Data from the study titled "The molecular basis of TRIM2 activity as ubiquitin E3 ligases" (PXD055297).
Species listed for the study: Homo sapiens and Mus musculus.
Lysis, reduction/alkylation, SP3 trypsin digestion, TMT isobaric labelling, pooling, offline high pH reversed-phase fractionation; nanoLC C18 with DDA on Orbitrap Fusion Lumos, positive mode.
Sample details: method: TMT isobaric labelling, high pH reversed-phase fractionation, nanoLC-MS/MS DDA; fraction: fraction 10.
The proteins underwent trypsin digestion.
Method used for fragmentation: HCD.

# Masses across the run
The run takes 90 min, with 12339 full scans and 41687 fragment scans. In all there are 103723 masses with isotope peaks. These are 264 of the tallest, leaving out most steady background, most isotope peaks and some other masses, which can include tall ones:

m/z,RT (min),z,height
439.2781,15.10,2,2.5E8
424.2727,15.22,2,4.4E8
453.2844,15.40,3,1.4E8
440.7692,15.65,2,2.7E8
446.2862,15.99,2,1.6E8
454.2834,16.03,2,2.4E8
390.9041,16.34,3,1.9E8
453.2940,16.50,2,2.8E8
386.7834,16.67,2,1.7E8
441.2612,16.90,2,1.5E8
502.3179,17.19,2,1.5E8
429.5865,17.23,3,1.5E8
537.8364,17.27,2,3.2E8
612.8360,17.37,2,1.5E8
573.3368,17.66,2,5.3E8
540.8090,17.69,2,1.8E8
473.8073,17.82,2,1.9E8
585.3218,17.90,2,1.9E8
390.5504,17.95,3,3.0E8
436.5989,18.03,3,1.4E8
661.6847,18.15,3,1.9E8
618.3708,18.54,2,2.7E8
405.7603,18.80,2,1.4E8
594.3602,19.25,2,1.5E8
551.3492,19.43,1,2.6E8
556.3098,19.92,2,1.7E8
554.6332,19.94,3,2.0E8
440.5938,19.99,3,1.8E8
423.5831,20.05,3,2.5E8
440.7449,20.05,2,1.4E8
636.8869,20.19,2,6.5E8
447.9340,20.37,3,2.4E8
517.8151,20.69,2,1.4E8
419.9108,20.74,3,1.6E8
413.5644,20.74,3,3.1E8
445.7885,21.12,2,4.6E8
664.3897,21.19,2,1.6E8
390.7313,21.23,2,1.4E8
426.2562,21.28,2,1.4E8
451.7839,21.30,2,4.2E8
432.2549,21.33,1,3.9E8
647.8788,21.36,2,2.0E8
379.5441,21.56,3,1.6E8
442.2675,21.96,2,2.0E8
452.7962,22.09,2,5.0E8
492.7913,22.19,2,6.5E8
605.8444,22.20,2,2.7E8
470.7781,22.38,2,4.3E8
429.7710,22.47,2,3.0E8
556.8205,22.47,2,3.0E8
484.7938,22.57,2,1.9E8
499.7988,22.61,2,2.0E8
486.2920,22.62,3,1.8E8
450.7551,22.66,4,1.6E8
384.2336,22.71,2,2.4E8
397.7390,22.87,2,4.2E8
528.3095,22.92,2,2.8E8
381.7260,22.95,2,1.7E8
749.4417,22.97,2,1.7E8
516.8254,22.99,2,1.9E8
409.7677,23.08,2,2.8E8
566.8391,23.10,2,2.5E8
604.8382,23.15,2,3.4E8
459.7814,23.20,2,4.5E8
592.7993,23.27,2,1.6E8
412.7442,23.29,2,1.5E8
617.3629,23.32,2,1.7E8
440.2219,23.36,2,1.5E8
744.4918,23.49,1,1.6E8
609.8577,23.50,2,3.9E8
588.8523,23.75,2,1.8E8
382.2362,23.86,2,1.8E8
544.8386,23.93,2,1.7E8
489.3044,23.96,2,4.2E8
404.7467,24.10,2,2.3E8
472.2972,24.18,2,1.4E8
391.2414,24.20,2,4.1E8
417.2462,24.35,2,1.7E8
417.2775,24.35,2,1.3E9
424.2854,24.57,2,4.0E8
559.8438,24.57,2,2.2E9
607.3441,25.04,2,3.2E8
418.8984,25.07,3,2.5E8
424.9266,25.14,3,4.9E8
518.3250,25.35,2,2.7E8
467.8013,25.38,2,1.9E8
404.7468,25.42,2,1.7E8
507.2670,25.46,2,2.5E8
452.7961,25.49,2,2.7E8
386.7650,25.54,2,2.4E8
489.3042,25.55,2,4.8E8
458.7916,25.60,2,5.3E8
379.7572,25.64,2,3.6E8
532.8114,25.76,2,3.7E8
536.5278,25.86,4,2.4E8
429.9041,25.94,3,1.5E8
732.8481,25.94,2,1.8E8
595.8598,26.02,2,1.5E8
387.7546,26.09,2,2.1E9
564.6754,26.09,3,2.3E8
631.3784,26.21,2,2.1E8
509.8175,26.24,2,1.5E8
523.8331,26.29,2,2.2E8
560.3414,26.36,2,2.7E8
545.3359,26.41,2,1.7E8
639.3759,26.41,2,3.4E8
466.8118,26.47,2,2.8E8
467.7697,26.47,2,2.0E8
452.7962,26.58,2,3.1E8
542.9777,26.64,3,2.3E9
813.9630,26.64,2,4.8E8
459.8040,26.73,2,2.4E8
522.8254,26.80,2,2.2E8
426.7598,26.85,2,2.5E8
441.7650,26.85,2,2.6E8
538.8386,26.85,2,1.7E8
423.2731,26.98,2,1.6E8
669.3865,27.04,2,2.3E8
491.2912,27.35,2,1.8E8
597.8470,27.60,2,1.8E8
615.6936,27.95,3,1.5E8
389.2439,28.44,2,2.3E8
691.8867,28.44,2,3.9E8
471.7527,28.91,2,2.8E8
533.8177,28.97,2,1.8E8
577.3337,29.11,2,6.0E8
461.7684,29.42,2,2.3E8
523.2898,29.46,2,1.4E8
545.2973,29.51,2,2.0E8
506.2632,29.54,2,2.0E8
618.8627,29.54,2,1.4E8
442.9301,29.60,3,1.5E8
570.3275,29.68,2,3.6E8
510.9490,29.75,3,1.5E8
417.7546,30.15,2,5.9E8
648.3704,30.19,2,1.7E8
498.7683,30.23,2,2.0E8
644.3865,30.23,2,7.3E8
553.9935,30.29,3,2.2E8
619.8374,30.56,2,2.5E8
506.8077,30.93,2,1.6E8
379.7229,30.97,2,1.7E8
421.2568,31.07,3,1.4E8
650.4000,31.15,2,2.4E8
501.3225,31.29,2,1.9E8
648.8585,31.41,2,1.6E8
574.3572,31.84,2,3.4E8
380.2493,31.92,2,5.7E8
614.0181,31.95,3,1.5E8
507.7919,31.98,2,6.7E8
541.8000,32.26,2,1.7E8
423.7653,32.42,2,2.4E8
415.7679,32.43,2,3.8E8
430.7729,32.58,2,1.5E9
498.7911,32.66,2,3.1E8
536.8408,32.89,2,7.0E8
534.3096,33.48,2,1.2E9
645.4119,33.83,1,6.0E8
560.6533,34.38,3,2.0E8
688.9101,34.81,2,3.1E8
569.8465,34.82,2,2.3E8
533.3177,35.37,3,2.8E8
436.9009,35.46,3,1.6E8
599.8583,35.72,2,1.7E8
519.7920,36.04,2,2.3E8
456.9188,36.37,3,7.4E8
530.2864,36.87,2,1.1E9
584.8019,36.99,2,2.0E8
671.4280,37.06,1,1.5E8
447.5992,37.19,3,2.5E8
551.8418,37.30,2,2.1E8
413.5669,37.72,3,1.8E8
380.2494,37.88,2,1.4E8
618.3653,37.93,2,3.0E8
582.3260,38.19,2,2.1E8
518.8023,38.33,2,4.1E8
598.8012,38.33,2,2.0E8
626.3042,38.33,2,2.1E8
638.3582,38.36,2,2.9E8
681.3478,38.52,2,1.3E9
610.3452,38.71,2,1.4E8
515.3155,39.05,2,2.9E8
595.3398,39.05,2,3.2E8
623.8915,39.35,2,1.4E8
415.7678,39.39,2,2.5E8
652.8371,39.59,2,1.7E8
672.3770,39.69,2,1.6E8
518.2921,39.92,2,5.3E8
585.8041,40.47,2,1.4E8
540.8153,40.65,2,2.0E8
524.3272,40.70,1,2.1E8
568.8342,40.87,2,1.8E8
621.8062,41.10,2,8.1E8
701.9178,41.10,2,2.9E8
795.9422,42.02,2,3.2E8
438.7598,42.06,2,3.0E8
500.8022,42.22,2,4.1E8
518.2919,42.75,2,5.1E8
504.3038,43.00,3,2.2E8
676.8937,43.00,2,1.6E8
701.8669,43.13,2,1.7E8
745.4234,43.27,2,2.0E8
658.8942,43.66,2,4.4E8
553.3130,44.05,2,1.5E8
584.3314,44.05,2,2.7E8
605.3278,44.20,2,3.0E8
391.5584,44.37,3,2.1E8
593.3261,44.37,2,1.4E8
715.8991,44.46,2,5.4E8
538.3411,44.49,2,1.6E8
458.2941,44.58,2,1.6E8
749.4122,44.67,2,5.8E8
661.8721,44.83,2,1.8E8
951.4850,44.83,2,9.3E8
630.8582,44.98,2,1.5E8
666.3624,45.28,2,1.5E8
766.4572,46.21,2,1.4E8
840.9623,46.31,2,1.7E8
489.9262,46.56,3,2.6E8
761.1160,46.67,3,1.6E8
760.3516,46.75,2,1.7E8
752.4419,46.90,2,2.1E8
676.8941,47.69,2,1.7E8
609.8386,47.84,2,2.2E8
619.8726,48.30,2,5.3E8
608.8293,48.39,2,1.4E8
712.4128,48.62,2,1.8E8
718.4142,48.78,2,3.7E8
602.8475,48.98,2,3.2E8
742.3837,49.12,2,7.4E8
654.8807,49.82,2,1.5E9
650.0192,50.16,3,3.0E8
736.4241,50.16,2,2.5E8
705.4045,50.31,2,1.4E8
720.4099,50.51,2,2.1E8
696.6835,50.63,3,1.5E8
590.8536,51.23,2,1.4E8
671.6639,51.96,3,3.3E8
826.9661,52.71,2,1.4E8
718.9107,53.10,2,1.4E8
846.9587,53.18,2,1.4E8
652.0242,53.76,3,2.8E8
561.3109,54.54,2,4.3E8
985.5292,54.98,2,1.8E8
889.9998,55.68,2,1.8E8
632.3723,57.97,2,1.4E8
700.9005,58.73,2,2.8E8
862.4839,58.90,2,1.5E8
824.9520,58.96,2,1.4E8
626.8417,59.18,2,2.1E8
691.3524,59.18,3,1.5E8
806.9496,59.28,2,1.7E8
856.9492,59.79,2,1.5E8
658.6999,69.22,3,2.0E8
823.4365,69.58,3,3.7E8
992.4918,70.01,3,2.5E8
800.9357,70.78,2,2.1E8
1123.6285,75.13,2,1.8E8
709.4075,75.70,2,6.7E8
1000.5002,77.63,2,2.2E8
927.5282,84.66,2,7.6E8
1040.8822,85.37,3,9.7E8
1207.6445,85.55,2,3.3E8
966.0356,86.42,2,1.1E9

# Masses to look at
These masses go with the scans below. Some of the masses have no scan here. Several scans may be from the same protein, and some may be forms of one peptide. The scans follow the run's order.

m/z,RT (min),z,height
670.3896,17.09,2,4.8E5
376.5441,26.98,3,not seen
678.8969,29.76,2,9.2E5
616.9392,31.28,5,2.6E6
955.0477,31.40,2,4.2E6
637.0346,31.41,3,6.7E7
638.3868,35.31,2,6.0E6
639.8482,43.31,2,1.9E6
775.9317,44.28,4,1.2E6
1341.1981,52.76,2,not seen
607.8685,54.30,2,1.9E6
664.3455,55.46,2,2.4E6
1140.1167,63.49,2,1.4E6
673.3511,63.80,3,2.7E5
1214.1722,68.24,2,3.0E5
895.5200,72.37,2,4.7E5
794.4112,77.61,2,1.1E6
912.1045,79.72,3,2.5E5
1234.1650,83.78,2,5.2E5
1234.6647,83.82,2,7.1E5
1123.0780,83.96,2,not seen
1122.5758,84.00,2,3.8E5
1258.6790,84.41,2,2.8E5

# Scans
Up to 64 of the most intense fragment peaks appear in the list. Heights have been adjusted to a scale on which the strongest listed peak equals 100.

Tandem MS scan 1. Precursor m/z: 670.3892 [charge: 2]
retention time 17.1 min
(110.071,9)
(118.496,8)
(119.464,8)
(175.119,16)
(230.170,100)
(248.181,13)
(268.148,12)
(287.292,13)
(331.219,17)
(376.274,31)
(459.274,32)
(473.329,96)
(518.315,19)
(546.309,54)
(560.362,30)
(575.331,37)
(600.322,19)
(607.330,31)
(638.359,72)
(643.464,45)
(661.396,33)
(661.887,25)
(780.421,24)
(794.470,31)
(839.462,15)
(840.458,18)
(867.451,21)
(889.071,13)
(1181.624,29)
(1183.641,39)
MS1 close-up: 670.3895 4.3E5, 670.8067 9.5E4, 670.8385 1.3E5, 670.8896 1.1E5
Putative peptide: [TMT6plex]-TQSPHSPK[TMT6plex] (confidence 0.99)
From: Rho GTPase-activating protein 21 (Arhgap21, Q6DFV3)
Matched peaks: 110.071 is imm. H, 230.170 is tag ion, 331.219 is b1, 376.274 is y1, 459.274 is b2, 473.329 is y2, 518.315 is a3, 546.309 is b3, 560.362 is y3, 661.396 is parent-18^2, 661.887 is parent-17^2, 780.421 is b5, 794.470 is y5, 839.462 is a6, 867.451 is b6

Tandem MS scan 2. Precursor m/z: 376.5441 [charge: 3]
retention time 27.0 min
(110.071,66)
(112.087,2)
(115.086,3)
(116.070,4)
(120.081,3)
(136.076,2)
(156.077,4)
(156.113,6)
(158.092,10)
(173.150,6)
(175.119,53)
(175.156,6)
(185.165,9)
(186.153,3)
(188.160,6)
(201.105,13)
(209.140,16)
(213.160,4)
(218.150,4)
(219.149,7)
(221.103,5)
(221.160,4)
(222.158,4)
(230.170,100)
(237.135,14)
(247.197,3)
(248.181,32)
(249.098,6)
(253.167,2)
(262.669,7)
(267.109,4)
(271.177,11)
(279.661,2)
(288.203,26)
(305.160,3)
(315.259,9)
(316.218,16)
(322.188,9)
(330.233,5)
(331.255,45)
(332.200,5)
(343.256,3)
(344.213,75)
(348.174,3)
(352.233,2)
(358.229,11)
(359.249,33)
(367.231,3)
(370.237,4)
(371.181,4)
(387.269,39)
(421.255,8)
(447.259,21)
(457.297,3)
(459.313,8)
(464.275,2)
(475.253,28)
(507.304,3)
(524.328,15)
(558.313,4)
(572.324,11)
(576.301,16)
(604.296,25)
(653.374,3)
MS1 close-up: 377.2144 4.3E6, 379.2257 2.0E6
Putative peptide: [TMT6plex]-NMEHVLR (confidence 0.99)
From: E3 ubiquitin-protein ligase TRIM35 (Trim35, Q8C006)
Matched peaks: 110.071 is imm. H, 112.087 is imm. R-17, 158.092 is y1-17, 175.119 is y1, 185.165 is int(VL-28), 209.140 is int(HV-28), 213.160 is int(VL), 230.170 is tag ion, 237.135 is int(HV), 249.098 is int(EH-18), 262.669 is y4^2, 267.109 is int(EH), 271.177 is y2-17, 288.203 is y2, 316.218 is a1, 344.213 is b1, 371.181 is b4^2, 387.269 is y3, 447.259 is a2, 475.253 is b2, 507.304 is y4-17, 524.328 is y4, 576.301 is a3, 604.296 is b3, 653.374 is y5

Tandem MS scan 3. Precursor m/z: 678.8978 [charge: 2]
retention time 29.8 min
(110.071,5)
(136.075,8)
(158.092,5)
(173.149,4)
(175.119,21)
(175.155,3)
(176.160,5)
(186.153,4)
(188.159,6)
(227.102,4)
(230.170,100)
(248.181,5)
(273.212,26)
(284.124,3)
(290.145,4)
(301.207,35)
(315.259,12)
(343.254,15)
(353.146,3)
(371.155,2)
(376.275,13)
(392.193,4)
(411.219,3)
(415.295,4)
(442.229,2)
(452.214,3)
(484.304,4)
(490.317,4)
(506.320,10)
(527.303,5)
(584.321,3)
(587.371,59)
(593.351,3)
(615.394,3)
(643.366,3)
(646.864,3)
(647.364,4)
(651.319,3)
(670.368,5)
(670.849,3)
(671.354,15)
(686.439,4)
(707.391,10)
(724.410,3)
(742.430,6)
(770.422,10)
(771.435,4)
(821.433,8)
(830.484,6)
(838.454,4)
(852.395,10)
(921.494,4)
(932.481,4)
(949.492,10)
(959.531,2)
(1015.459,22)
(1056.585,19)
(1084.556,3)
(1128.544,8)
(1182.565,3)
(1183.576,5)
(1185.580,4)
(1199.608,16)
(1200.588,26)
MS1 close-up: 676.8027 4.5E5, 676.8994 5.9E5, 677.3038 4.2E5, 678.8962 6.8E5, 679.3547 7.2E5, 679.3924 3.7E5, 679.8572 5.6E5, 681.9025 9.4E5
Putative peptide: [TMT6plex]-APEGSVPNK[TMT6plex] (confidence 0.99)
From: Ras GTPase-activating protein-binding protein 2 (G3bp2, P97379)
Matched peaks: 230.170 is tag ion, 273.212 is a1, 284.124 is int(PEG), 301.207 is b1, 371.155 is int(PEGS), 376.275 is y1, 490.317 is y2, 527.303 is b3, 584.321 is b4, 587.371 is y3, 671.354 is b5, 686.439 is y4, 742.430 is a6, 770.422 is b6, 830.484 is y6, 959.531 is y7, 1056.585 is y8

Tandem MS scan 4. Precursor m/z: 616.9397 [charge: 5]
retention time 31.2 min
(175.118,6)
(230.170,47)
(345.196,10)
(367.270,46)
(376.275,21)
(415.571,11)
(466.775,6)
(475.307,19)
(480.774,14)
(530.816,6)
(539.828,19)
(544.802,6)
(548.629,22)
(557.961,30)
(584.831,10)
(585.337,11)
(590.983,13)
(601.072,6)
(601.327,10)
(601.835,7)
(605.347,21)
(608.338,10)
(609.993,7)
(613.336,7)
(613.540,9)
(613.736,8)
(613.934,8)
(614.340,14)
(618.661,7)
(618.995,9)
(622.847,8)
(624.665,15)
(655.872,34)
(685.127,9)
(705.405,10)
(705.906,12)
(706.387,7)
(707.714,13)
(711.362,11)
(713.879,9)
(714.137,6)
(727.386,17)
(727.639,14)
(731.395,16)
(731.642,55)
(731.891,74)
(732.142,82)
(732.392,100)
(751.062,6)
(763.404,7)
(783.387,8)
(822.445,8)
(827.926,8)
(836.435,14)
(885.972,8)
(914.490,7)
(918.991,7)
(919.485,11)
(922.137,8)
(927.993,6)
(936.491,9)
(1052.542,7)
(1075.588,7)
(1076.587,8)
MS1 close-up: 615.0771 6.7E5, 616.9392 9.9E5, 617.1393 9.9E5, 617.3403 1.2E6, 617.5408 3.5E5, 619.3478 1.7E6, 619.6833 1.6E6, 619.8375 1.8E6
Putative peptide: [TMT6plex]-DK[TMT6plex]EEQRPSNEVTMETDK[TMT6plex]K[TMT6plex] (confidence 0.99)
From: Protein FAM114A2 (Fam114a2, Q8VE88)
Matched peaks: 230.170 is tag ion, 345.196 is b1, 367.270 is y2^2, 376.275 is y1, 415.571 is b6^3, 475.307 is y4^2, 480.774 is b4^2, 539.828 is y5^2, 544.802 is b5^2, 557.961 is b10^3, 590.983 is b11^3, 605.347 is y6^2, 613.336 is parent-18^5, 613.540 is parent-18^5 isotope, 613.736 is parent-18^5 2nd isotope, 613.934 is parent-18^5 3rd isotope, 614.340 is b6-17^2, 622.847 is b6^2, 624.665 is b12^3, 655.872 is y7^2, 705.405 is y8^2, 705.906 is y8^2 isotope, 706.387 is b8-17^2, 707.714 is y14^3, 711.362 is b14^3, 763.404 is b9-17^2, 783.387 is b16^3, 827.926 is b10-17^2, 836.435 is b10^2, 885.972 is b11^2, 918.991 is y12^2, 919.485 is y12^2 isotope, 936.491 is b12^2

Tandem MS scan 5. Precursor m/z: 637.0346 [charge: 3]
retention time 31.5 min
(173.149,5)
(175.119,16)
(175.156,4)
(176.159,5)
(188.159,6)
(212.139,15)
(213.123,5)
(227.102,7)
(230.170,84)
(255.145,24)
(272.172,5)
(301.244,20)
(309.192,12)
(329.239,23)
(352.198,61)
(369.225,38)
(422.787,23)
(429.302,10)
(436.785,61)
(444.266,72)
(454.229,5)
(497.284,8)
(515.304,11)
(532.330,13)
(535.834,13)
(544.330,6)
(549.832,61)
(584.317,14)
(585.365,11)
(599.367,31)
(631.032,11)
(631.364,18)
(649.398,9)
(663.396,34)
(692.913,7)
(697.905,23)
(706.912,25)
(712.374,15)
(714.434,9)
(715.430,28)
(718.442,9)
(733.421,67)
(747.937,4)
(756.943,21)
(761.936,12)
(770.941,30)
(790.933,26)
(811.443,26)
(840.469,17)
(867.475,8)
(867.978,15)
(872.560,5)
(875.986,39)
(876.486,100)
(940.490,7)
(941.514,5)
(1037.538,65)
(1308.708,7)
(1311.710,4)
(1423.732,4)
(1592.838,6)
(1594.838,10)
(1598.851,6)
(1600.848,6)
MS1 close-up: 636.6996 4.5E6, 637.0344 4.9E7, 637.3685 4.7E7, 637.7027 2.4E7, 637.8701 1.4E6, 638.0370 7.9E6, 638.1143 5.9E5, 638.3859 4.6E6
Putative peptide: [TMT6plex]-VDAK[TMT6plex]PEVQSQPPR (confidence 0.99)
From: Ras GTPase-activating protein-binding protein 2 (G3bp2, P97379)
Matched peaks: 175.119 is y1, 227.102 is int(PE), 230.170 is tag ion, 255.145 is y2-17, 272.172 is y2, 301.244 is a1, 329.239 is b1, 352.198 is y3-17, 369.225 is y3, 429.302 is int(AK[TMT6plex]), 436.785 is b4^2, 444.266 is b2, 454.229 is int(PEVQ), 497.284 is y4, 515.304 is b3, 544.330 is int(DAK[TMT6plex]), 549.832 is b6^2, 584.317 is y5, 599.367 is b7^2, 631.032 is parent-18^3, 631.364 is parent-17^3, 663.396 is b8^2, 697.905 is y10^2, 706.912 is b9^2, 712.374 is y6, 733.421 is y11^2, 761.936 is b10-18^2, 770.941 is b10^2, 790.933 is y12^2, 811.443 is y7, 872.560 is b4, 940.490 is y8, 1037.538 is y9

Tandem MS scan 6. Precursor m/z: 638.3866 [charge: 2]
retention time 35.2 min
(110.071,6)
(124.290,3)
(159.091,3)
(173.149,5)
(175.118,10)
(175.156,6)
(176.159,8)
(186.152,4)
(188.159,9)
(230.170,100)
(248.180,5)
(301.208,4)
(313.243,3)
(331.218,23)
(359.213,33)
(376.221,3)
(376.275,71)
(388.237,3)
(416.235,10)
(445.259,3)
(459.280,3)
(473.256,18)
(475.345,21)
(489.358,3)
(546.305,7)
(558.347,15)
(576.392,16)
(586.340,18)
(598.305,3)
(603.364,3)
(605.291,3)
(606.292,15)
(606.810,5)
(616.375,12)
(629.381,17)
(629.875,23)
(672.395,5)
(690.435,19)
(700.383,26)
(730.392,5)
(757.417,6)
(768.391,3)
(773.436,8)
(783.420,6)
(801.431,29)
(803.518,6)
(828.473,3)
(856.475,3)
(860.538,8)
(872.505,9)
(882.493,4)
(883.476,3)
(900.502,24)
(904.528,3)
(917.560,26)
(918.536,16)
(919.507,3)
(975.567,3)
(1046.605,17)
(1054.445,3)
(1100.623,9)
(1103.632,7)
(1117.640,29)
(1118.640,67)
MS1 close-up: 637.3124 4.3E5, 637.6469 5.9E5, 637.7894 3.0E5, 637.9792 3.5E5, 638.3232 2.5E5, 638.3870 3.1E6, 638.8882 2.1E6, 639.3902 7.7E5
Putative peptide: [TMT6plex]-EGGLNTVK[TMT6plex] (confidence 0.99)
From: Beta-1,4-galactosyltransferase 7 (B4galt7, Q8R087)
Matched peaks: 230.170 is tag ion, 331.218 is a1, 359.213 is b1, 376.275 is y1, 388.237 is a2, 416.235 is b2, 445.259 is a3, 459.280 is y7^2, 473.256 is b3, 475.345 is y2, 558.347 is a4, 576.392 is y3, 586.340 is b4, 629.381 is parent-18^2, 629.875 is parent-17^2, 690.435 is y4, 700.383 is b5, 773.436 is a6, 783.420 is b6-18, 801.431 is b6, 803.518 is y5, 860.538 is y6, 872.505 is a7, 882.493 is b7-18, 883.476 is b7-17, 900.502 is b7, 917.560 is y7

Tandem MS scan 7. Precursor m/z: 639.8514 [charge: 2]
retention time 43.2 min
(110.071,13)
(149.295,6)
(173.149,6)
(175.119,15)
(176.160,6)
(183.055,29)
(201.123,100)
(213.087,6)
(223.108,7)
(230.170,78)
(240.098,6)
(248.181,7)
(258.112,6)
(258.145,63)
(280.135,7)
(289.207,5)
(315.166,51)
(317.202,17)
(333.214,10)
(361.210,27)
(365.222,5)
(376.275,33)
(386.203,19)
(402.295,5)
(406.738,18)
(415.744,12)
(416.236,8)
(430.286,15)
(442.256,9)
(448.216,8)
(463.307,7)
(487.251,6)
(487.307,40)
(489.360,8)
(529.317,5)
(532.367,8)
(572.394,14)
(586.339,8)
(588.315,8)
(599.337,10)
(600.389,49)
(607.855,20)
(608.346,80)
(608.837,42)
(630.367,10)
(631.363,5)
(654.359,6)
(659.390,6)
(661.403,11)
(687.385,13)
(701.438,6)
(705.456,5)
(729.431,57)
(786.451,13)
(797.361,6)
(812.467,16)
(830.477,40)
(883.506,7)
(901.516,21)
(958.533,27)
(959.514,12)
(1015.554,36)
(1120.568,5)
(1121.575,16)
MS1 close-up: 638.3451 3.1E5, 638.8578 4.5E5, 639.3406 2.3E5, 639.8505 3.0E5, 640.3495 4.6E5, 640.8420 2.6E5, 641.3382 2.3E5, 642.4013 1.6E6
Putative peptide: not identified

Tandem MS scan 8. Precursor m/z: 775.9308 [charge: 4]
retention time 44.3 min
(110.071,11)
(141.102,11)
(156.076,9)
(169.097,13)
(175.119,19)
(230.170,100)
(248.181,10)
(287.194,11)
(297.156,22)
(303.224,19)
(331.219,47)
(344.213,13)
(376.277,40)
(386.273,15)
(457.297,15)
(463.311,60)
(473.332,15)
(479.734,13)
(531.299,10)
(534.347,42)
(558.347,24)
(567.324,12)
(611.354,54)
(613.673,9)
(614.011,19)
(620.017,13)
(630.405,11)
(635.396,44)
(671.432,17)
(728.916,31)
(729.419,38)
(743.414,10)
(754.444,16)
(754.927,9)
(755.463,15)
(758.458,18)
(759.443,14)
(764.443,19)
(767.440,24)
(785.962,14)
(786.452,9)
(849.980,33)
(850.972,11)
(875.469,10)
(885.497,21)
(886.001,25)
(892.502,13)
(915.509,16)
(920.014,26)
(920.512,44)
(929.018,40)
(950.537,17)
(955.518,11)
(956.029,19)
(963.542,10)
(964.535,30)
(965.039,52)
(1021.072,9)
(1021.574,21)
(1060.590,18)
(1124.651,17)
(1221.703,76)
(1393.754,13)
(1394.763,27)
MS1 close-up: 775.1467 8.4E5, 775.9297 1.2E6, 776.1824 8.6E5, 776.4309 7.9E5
Putative peptide: [TMT6plex]-RPETK[TMT6plex]PSSDLEASALPAQETASK[TMT6plex] (confidence 0.99)
From: a variant or close relative of Protein FAM114A2 (Fam114a2, Q8VE88)
Matched peaks: 230.170 is tag ion, 297.156 is int(PAQ), 376.277 is y1, 386.273 is b1, 463.311 is y2, 534.347 is y3, 635.396 is y4, 728.916 is b9^2, 729.419 is b9^2 isotope, 764.443 is y5, 849.980 is b11^2, 875.469 is y6-17, 885.497 is b12^2, 886.001 is b12^2 isotope, 892.502 is y6, 920.014 is b13-18^2, 920.512 is b13-17^2, 929.018 is b13^2, 955.518 is b14-18^2, 956.029 is b14-17^2, 963.542 is y7, 964.535 is b14^2, 965.039 is b14^2 isotope, 1021.072 is b15^2, 1060.590 is y8

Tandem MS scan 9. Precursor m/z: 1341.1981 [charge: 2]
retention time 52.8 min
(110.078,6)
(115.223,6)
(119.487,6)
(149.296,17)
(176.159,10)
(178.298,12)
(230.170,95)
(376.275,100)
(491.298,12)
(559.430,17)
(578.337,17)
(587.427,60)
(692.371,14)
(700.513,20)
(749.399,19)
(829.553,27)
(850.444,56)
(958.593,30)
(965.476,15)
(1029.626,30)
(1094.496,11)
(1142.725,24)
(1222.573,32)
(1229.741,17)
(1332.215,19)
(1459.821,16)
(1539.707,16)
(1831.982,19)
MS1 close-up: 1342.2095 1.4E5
Putative peptide: [TMT6plex]-K[TMT6plex]LEEALSTEGAEDTGNSDK[TMT6plex] (confidence 0.90)
From: Protein phosphatase 1G (Ppm1g, Q61074)
Matched peaks: 230.170 is tag ion, 376.275 is y1, 491.298 is y2, 559.430 is a1, 578.337 is y3, 587.427 is b1, 692.371 is y4, 700.513 is b2, 749.399 is y5, 829.553 is b3, 850.444 is y6, 958.593 is b4, 965.476 is y7, 1029.626 is b5, 1094.496 is y8, 1142.725 is b6, 1222.573 is y10, 1229.741 is b7, 1332.215 is parent-18^2, 1459.821 is b9, 1539.707 is y13, 1831.982 is b13

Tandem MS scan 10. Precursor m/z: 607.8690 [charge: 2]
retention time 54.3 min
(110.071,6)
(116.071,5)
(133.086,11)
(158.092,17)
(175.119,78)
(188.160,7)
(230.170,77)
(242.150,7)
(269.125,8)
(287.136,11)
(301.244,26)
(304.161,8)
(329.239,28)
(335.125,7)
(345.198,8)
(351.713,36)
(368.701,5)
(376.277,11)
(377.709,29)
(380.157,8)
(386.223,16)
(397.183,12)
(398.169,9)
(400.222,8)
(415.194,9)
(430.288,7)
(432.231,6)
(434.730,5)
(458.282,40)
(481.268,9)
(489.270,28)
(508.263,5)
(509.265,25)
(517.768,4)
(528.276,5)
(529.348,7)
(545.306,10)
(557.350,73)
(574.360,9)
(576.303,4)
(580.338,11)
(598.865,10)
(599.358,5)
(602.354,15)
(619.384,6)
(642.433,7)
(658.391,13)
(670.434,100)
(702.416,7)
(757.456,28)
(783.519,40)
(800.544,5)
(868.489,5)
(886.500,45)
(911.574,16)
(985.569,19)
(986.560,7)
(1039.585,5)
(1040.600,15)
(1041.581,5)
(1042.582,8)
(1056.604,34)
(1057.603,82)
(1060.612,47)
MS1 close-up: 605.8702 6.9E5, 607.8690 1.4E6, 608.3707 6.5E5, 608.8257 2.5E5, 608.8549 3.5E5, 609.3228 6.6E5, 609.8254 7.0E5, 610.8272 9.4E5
Putative peptide: [TMT6plex]-VEVIIQER (confidence 0.99)
From: Coiled-coil domain-containing protein 174 (Ccdc174, Q3U155)
Matched peaks: 158.092 is y1-17, 175.119 is y1, 230.170 is tag ion, 242.150 is int(IQ), 287.136 is y2-17, 301.244 is a1, 304.161 is y2, 329.239 is b1, 415.194 is y3-17, 430.288 is a2, 458.282 is b2, 528.276 is y4-17, 545.306 is y4, 557.350 is b3, 598.865 is parent-18^2, 599.358 is parent-17^2, 658.391 is y5, 670.434 is b4, 757.456 is y6, 783.519 is b5, 868.489 is y7-18, 886.500 is y7, 911.574 is b6

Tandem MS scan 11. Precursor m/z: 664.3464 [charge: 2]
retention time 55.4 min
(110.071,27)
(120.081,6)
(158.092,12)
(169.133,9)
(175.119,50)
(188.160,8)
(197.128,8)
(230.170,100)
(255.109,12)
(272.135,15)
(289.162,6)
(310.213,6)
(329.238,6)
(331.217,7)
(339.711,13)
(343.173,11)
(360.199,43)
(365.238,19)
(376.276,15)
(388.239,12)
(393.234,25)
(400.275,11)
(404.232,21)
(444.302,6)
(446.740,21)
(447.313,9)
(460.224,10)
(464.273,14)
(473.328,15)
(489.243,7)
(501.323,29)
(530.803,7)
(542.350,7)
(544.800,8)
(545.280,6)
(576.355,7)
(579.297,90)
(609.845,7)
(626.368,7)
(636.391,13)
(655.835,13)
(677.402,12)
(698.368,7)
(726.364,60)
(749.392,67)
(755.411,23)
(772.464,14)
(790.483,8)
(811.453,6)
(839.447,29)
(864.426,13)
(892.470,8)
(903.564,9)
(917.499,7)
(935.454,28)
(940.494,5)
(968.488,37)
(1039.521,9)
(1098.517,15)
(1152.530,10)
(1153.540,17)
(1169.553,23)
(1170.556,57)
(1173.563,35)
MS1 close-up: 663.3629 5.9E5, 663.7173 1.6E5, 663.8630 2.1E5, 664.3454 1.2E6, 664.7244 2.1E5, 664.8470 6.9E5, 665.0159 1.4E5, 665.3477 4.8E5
Putative peptide: [TMT6plex]-YADFIEANR (confidence 0.99)
From: Rho GTPase-activating protein 21 (Arhgap21, Q6DFV3)
Matched peaks: 120.081 is imm. F, 158.092 is y1-17, 175.119 is y1, 230.170 is tag ion, 272.135 is y2-17, 289.162 is y2, 343.173 is y3-17, 360.199 is y3, 365.238 is a1, 393.234 is b1, 464.273 is b2, 489.243 is y4, 579.297 is b3, 655.835 is parent-17^2, 698.368 is a4, 726.364 is b4, 749.392 is y6, 811.453 is a5, 839.447 is b5, 864.426 is y7, 935.454 is y8, 940.494 is a6, 968.488 is b6, 1039.521 is b7

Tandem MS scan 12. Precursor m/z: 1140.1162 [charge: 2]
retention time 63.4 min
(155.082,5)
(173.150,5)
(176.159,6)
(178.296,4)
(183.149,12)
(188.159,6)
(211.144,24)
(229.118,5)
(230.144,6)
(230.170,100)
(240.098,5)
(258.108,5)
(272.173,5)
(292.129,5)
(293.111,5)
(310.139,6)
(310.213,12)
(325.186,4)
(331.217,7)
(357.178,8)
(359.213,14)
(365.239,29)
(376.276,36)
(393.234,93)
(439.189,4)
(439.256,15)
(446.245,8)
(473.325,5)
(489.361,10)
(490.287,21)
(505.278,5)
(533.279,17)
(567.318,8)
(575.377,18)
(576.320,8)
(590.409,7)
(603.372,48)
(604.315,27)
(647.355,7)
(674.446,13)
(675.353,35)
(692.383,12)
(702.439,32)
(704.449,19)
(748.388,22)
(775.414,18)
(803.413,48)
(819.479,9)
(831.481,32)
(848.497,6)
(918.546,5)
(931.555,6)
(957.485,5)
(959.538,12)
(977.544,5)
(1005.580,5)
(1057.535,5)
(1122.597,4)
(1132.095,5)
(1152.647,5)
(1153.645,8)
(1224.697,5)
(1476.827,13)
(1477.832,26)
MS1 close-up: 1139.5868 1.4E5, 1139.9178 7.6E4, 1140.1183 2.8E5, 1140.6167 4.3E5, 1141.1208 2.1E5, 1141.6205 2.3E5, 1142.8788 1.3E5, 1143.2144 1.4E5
Putative peptide: [TMT6plex]-ESSAAQPGVAFSVDNTIK[TMT6plex] (confidence 0.99)
From: Leucine-rich repeat protein SHOC-2 (Shoc2, O88520)
Matched peaks: 230.170 is tag ion, 325.186 is int(PGVA), 331.217 is a1, 359.213 is b1, 376.276 is y1, 446.245 is b2, 489.361 is y2, 505.278 is a3, 533.279 is b3, 576.320 is a4, 590.409 is y3, 604.315 is b4, 647.355 is a5, 675.353 is b5, 704.449 is y4, 775.414 is a6, 803.413 is b6, 819.479 is y5, 918.546 is y6, 957.485 is b8, 1005.580 is y7, 1152.647 is y8, 1476.827 is y12

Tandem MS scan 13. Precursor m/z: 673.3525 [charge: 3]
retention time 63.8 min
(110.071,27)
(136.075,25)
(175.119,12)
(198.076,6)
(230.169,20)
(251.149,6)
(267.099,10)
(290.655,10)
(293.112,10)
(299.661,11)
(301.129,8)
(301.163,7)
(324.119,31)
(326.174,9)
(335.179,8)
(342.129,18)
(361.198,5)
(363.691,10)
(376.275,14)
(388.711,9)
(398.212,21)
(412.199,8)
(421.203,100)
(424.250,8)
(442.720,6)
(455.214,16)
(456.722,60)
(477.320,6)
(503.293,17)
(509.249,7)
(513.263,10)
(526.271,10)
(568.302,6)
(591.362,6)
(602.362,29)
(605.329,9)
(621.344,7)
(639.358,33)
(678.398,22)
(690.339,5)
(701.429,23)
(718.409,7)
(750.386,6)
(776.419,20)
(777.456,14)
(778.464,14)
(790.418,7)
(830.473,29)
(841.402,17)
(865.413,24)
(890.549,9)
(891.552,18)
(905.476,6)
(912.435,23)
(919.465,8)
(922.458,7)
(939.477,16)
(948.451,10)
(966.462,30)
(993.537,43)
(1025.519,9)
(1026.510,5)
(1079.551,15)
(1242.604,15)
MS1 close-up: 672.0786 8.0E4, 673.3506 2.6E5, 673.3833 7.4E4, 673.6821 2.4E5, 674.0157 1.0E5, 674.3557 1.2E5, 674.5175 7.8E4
Putative peptide: [TMT6plex]-GHSSAGDAIYEVVSLQR (confidence 0.99)
From: Rab GTPase-activating protein 1-like (Rabgap1l, A6H6A9)
Matched peaks: 110.071 is imm. H, 136.075 is imm. Y, 175.119 is y1, 230.169 is tag ion, 290.655 is b4-18^2, 293.112 is int(YE), 299.661 is b4^2, 326.174 is b5-18^2, 335.179 is b5^2, 363.691 is b6^2, 412.199 is b7-18^2, 421.203 is b7^2, 424.250 is b2, 456.722 is b8^2, 503.293 is y4, 513.263 is b9^2, 602.362 is y5, 701.429 is y6, 830.473 is y7, 841.402 is b7, 912.435 is b8, 993.537 is y8, 1025.519 is b9

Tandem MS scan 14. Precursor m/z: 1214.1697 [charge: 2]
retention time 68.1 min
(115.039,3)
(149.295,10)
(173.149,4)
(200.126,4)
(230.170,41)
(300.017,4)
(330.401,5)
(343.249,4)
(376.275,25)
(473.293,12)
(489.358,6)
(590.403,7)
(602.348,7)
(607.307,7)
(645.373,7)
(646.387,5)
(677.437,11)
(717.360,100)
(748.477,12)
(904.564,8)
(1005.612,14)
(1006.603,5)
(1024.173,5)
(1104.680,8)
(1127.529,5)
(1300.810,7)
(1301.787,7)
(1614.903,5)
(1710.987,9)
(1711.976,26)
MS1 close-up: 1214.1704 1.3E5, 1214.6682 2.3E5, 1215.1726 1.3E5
Putative peptide: [Acetyl]-SDK[TMT6plex]DPPESPVVTGVASTLK[TMT6plex] (confidence 0.99)
From: Protein FAM114A2 (Fam114a2, Q8VE88)
Matched peaks: 230.170 is tag ion, 376.275 is y1, 473.293 is int(DK[TMT6plex]), 489.358 is y2, 590.403 is y3, 607.307 is int(PPESPV), 677.437 is y4, 717.360 is b4, 748.477 is y5, 904.564 is y7, 1005.612 is y8, 1104.680 is y9, 1127.529 is b8, 1300.810 is y11, 1710.987 is y15

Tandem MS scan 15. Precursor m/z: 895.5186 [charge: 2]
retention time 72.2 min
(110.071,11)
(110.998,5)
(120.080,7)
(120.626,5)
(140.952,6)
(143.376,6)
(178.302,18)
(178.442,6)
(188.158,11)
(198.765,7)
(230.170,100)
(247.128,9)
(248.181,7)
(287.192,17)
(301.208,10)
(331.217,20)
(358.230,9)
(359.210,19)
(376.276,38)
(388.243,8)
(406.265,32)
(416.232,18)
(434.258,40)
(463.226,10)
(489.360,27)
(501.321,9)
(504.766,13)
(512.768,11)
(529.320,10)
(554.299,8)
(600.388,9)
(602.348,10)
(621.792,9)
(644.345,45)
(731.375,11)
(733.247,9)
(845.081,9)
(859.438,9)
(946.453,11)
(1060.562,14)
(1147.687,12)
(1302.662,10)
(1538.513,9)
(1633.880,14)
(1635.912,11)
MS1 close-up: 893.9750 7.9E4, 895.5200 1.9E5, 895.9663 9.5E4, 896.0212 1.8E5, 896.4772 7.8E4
Putative peptide: [TMT6plex]-EGIDSQSLIELK[TMT6plex] (confidence 0.99)
From: Centrosomal protein of 120 kDa (Cep120, Q7TSG1)
Matched peaks: 230.170 is tag ion, 331.217 is a1, 359.210 is b1, 376.276 is y1, 388.243 is a2, 416.232 is b2, 489.360 is y2, 501.321 is a3, 529.320 is b3, 600.388 is y3-18, 644.345 is b4, 731.375 is b5, 859.438 is b6, 946.453 is b7

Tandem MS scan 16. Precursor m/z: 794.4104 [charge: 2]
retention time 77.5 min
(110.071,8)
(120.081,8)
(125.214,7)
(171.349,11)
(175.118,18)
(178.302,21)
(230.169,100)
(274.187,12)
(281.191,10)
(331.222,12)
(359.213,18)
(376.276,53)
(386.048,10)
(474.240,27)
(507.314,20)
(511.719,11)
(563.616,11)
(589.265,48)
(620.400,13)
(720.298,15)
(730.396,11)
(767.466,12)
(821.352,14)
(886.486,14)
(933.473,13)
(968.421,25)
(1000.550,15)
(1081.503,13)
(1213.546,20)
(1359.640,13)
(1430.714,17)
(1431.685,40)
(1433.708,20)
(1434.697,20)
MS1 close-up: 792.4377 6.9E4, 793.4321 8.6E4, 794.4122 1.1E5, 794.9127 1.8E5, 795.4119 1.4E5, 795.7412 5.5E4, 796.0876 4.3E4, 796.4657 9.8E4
Putative peptide: [TMT6plex]-EDDMTFLMK[TMT6plex] (confidence 0.99)
From: E3 ubiquitin-protein ligase TRIM35 (Trim35, Q8C006)
Matched peaks: 120.081 is imm. F, 230.169 is tag ion, 359.213 is b1, 376.276 is y1, 474.240 is b2, 507.314 is y2, 589.265 is b3, 620.400 is y3, 720.298 is b4, 767.466 is y4, 821.352 is b5, 968.421 is b6, 1081.503 is b7

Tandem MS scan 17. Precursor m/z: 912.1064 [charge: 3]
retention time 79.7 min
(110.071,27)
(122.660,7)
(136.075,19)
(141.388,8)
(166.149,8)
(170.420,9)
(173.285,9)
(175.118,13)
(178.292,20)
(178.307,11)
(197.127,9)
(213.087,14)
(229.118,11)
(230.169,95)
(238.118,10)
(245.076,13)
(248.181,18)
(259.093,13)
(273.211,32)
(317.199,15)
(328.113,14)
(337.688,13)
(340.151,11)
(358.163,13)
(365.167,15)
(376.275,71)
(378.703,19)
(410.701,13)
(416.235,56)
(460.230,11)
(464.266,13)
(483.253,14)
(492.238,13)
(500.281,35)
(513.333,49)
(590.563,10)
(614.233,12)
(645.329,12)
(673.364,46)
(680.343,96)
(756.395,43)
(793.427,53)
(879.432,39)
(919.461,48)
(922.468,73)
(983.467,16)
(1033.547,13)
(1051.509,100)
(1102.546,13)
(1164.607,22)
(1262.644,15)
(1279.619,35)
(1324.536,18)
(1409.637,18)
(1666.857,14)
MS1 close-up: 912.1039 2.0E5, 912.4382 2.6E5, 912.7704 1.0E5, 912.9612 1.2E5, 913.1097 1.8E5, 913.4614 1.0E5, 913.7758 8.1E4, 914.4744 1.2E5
Putative peptide: [TMT6plex]-SFTDLEELDETELYM[Oxidation]C[Carbamidomethyl]HK[TMT6plex] (confidence 0.99)
From: Ubiquitin carboxyl-terminal hydrolase 3 (Usp3, Q91W36)
Matched peaks: 110.071 is imm. H, 136.075 is imm. Y, 229.118 is int(DL), 230.169 is tag ion, 245.076 is int(DE), 259.093 is int(EE), 317.199 is b1, 340.151 is int(DLE-18), 358.163 is int(DLE), 376.275 is y1, 378.703 is y4-64^2, 410.701 is y4^2, 464.266 is b2, 492.238 is y5^2, 513.333 is y2, 673.364 is y3, 680.343 is b4, 756.395 is y4-64, 793.427 is b5, 919.461 is y5-64, 922.468 is b6, 983.467 is y5, 1051.509 is b7, 1164.607 is b8, 1262.644 is y8-64, 1279.619 is b9

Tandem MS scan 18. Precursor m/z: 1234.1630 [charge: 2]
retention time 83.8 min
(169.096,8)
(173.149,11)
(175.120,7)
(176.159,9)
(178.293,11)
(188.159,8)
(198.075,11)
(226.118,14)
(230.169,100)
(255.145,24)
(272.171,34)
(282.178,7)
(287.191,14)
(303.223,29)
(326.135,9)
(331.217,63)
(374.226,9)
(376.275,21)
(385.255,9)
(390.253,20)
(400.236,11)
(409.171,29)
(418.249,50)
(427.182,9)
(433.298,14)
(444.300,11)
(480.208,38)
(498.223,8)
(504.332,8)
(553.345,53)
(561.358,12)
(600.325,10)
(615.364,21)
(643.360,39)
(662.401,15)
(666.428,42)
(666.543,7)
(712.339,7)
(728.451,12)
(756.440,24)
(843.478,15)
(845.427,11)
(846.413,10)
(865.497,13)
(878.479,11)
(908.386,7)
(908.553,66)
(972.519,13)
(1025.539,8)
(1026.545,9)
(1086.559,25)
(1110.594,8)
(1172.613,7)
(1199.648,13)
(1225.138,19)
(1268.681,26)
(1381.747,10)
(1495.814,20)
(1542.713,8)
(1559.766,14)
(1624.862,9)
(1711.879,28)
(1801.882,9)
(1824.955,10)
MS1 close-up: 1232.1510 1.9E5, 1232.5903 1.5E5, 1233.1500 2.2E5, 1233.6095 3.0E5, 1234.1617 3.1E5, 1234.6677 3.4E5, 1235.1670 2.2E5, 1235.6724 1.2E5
Putative peptide: [TMT6plex]-TSPQLSENLGTSDLELPAIPR (confidence 0.99)
From: Rho GTPase-activating protein 21 (Arhgap21, Q6DFV3)
Matched peaks: 169.096 is int(PA), 175.120 is y1, 226.118 is int(PQ), 230.169 is tag ion, 255.145 is y2-17, 272.171 is y2, 282.178 is int(LPA), 303.223 is a1, 331.217 is b1, 385.255 is y3, 390.253 is a2, 400.236 is b2-18, 418.249 is b2, 553.345 is y5, 615.364 is a4, 643.360 is b4, 666.428 is y6, 728.451 is a5, 756.440 is b5, 843.478 is b6, 908.553 is y8, 972.519 is b7, 1025.539 is y19^2, 1086.559 is b8, 1199.648 is b9, 1268.681 is y12, 1381.747 is y13, 1495.814 is y14, 1559.766 is b13, 1624.862 is y15, 1711.879 is y16, 1801.882 is b15, 1824.955 is y17

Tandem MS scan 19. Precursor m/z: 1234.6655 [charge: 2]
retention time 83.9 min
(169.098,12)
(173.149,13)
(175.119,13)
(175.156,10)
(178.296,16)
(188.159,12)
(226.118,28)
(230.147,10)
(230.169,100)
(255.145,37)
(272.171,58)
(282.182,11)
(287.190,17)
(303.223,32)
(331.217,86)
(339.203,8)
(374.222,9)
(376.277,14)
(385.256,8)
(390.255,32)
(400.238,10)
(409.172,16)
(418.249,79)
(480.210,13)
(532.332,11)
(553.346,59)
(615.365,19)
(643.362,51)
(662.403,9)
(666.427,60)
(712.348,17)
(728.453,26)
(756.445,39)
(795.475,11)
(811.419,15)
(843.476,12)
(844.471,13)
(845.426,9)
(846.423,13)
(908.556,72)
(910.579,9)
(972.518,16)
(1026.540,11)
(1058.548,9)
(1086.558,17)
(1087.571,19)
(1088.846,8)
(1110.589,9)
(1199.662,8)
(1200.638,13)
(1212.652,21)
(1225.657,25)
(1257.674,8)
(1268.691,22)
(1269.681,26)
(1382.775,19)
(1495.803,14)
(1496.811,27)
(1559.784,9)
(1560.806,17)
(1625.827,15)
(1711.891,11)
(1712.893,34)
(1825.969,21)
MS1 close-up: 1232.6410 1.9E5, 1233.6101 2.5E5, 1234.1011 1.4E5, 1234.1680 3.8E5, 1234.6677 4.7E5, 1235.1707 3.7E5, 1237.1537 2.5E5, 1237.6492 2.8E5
Putative peptide: [TMT6plex]-TSPQLSENLGTSDLELPAIPR isolated at M+1 (confidence 0.99)
From: Rho GTPase-activating protein 21 (Arhgap21, Q6DFV3)
Matched peaks: 169.098 is int(PA), 175.119 is y1, 226.118 is int(PQ), 230.169 is tag ion, 255.145 is y2-17, 272.171 is y2, 282.182 is int(LPA), 303.223 is a1, 331.217 is b1, 339.203 is int(PQL), 385.256 is y3, 390.255 is a2, 400.238 is b2-18, 418.249 is b2, 553.346 is y5, 615.365 is a4, 643.362 is b4, 666.427 is y6, 728.453 is a5, 756.445 is b5, 795.475 is y7, 843.476 is b6, 908.556 is y8, 972.518 is b7, 1086.558 is b8, 1199.662 is b9, 1225.657 is parent-17^2, 1268.691 is y12, 1495.803 is y14, 1496.811 is y14 isotope, 1559.784 is b13, 1711.891 is y16, 1712.893 is y16 isotope

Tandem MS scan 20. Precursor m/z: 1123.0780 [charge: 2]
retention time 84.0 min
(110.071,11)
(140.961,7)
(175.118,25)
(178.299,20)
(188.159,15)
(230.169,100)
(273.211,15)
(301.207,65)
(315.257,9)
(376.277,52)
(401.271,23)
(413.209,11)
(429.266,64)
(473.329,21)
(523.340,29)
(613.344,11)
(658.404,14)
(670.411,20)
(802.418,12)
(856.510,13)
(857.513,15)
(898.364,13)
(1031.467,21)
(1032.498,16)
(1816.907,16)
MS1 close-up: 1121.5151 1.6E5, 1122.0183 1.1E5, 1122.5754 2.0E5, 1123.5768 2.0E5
Putative peptide: [TMT6plex]-AQPSSSEDELDSVFFK[TMT6plex] isolated at M+1 (confidence 0.99)
From: Rho GTPase-activating protein 21 (Arhgap21, Q6DFV3)
Matched peaks: 230.169 is tag ion, 273.211 is a1, 301.207 is b1, 376.277 is y1, 401.271 is a2, 429.266 is b2, 523.340 is y2, 613.344 is b4, 670.411 is y3, 856.510 is y5, 857.513 is y5 isotope, 1031.467 is b8

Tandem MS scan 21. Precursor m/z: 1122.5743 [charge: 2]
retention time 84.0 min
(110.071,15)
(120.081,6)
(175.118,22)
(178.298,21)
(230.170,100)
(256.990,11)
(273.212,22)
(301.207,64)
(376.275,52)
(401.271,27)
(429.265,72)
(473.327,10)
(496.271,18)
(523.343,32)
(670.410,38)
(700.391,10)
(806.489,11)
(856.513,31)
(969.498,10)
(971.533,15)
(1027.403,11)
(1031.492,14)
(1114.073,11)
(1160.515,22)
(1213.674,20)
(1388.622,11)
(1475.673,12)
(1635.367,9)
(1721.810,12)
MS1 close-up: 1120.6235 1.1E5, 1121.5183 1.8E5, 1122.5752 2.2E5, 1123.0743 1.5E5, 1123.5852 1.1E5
Putative peptide: [TMT6plex]-AQPSSSEDELDSVFFK[TMT6plex] (confidence 0.99)
From: Rho GTPase-activating protein 21 (Arhgap21, Q6DFV3)
Matched peaks: 120.081 is imm. F, 230.170 is tag ion, 273.212 is a1, 301.207 is b1, 376.275 is y1, 401.271 is a2, 429.265 is b2, 523.343 is y2, 670.410 is y3, 700.391 is b5, 856.513 is y5, 971.533 is y6, 1031.492 is b8, 1114.073 is parent-17^2, 1160.515 is b9, 1213.674 is y8, 1388.622 is b11, 1475.673 is b12, 1721.810 is b14

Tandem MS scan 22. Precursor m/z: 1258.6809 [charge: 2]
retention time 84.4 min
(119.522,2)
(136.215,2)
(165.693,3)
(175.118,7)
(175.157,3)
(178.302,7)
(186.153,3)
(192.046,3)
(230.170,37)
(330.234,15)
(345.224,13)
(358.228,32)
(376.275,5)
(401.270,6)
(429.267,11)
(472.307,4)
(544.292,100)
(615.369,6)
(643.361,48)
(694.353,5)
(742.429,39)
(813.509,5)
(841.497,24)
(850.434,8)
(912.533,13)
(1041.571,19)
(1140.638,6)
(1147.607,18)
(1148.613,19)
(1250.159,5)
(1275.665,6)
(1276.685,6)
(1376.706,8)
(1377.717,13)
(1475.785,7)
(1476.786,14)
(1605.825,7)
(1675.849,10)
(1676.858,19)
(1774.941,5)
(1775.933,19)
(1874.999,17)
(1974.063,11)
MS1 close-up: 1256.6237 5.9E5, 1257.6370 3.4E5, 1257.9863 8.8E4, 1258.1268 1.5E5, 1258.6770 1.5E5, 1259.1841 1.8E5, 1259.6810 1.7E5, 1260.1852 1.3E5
Putative peptide: [TMT6plex]-QADVVVAEVTQPSLGVGYELGR (confidence 0.99)
From: 5-hydroxymethyl-dUMP N-hydrolase (Dnph1, Q80VJ3)
Matched peaks: 175.118 is y1, 230.170 is tag ion, 330.234 is a1, 345.224 is y3, 358.228 is b1, 401.270 is a2, 429.267 is b2, 544.292 is b3, 615.369 is a4, 643.361 is b4, 694.353 is y6, 742.429 is b5, 841.497 is b6, 850.434 is y8, 912.533 is b7, 1041.571 is b8, 1140.638 is b9, 1147.607 is y11, 1148.613 is y11 isotope, 1250.159 is parent-17^2, 1275.665 is y12, 1376.706 is y13, 1475.785 is y14, 1675.849 is y16, 1676.858 is y16 isotope, 1774.941 is y17

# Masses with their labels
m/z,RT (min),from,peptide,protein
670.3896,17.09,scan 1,[TMT6plex]-TQSPHSPK[TMT6plex],Arhgap21
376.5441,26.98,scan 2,[TMT6plex]-NMEHVLR,Trim35
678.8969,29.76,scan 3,[TMT6plex]-APEGSVPNK[TMT6plex],G3bp2
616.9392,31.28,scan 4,[TMT6plex]-DK[TMT6plex]EEQRPSNEVTMETDK[TMT6plex]K[TMT6plex],Fam114a2
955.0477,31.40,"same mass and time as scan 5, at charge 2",[TMT6plex]-VDAK[TMT6plex]PEVQSQPPR,G3bp2
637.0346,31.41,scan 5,[TMT6plex]-VDAK[TMT6plex]PEVQSQPPR,G3bp2
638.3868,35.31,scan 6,[TMT6plex]-EGGLNTVK[TMT6plex],B4galt7
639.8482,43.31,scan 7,not assigned,-
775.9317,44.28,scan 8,[TMT6plex]-RPETK[TMT6plex]PSSDLEASALPAQETASK[TMT6plex],a variant or close relative of Fam114a2
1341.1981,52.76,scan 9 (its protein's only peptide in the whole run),[TMT6plex]-K[TMT6plex]LEEALSTEGAEDTGNSDK[TMT6plex],Ppm1g (rests on one peptide)
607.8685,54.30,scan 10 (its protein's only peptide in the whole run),[TMT6plex]-VEVIIQER,Ccdc174 (rests on one peptide)
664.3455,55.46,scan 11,[TMT6plex]-YADFIEANR,Arhgap21
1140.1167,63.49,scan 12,[TMT6plex]-ESSAAQPGVAFSVDNTIK[TMT6plex],Shoc2
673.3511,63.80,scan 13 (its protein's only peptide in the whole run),[TMT6plex]-GHSSAGDAIYEVVSLQR,Rabgap1l (rests on one peptide)
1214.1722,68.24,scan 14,[Acetyl]-SDK[TMT6plex]DPPESPVVTGVASTLK[TMT6plex],Fam114a2
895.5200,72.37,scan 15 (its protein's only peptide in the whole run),[TMT6plex]-EGIDSQSLIELK[TMT6plex],Cep120 (rests on one peptide)
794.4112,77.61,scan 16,[TMT6plex]-EDDMTFLMK[TMT6plex],Trim35
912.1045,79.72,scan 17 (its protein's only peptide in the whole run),[TMT6plex]-SFTDLEELDETELYM[Oxidation]C[Carbamidomethyl]HK[TMT6plex],Usp3 (rests on one peptide)
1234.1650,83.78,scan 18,[TMT6plex]-TSPQLSENLGTSDLELPAIPR,Arhgap21
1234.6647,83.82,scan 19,[TMT6plex]-TSPQLSENLGTSDLELPAIPR isolated at M+1,Arhgap21
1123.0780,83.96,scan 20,[TMT6plex]-AQPSSSEDELDSVFFK[TMT6plex] isolated at M+1,Arhgap21
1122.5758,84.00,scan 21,[TMT6plex]-AQPSSSEDELDSVFFK[TMT6plex],Arhgap21
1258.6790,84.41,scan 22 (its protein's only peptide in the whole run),[TMT6plex]-QADVVVAEVTQPSLGVGYELGR,Dnph1 (rests on one peptide)

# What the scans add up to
- Scans 1, 11, 18, 19, 20 and 21: 4 peptides of Rho GTPase-activating protein 21 (Arhgap21, Q6DFV3). These scans cover residues 686-706, 1088-1095, 1234-1242 and 1422-1437 of its 1945 residues.
- Scans 2 and 16: 2 peptides of E3 ubiquitin-protein ligase TRIM35 (Trim35, Q8C006). These scans cover residues 150-156 and 247-255 of its 501 residues.
- Scans 3 and 5: 2 peptides of Ras GTPase-activating protein-binding protein 2 (G3bp2, P97379). These scans cover residues 115-123 and 278-290 of its 482 residues.
- Scans 4, 8 and 14: 3 peptides of Protein FAM114A2 (Fam114a2, Q8VE88) or of its close relatives.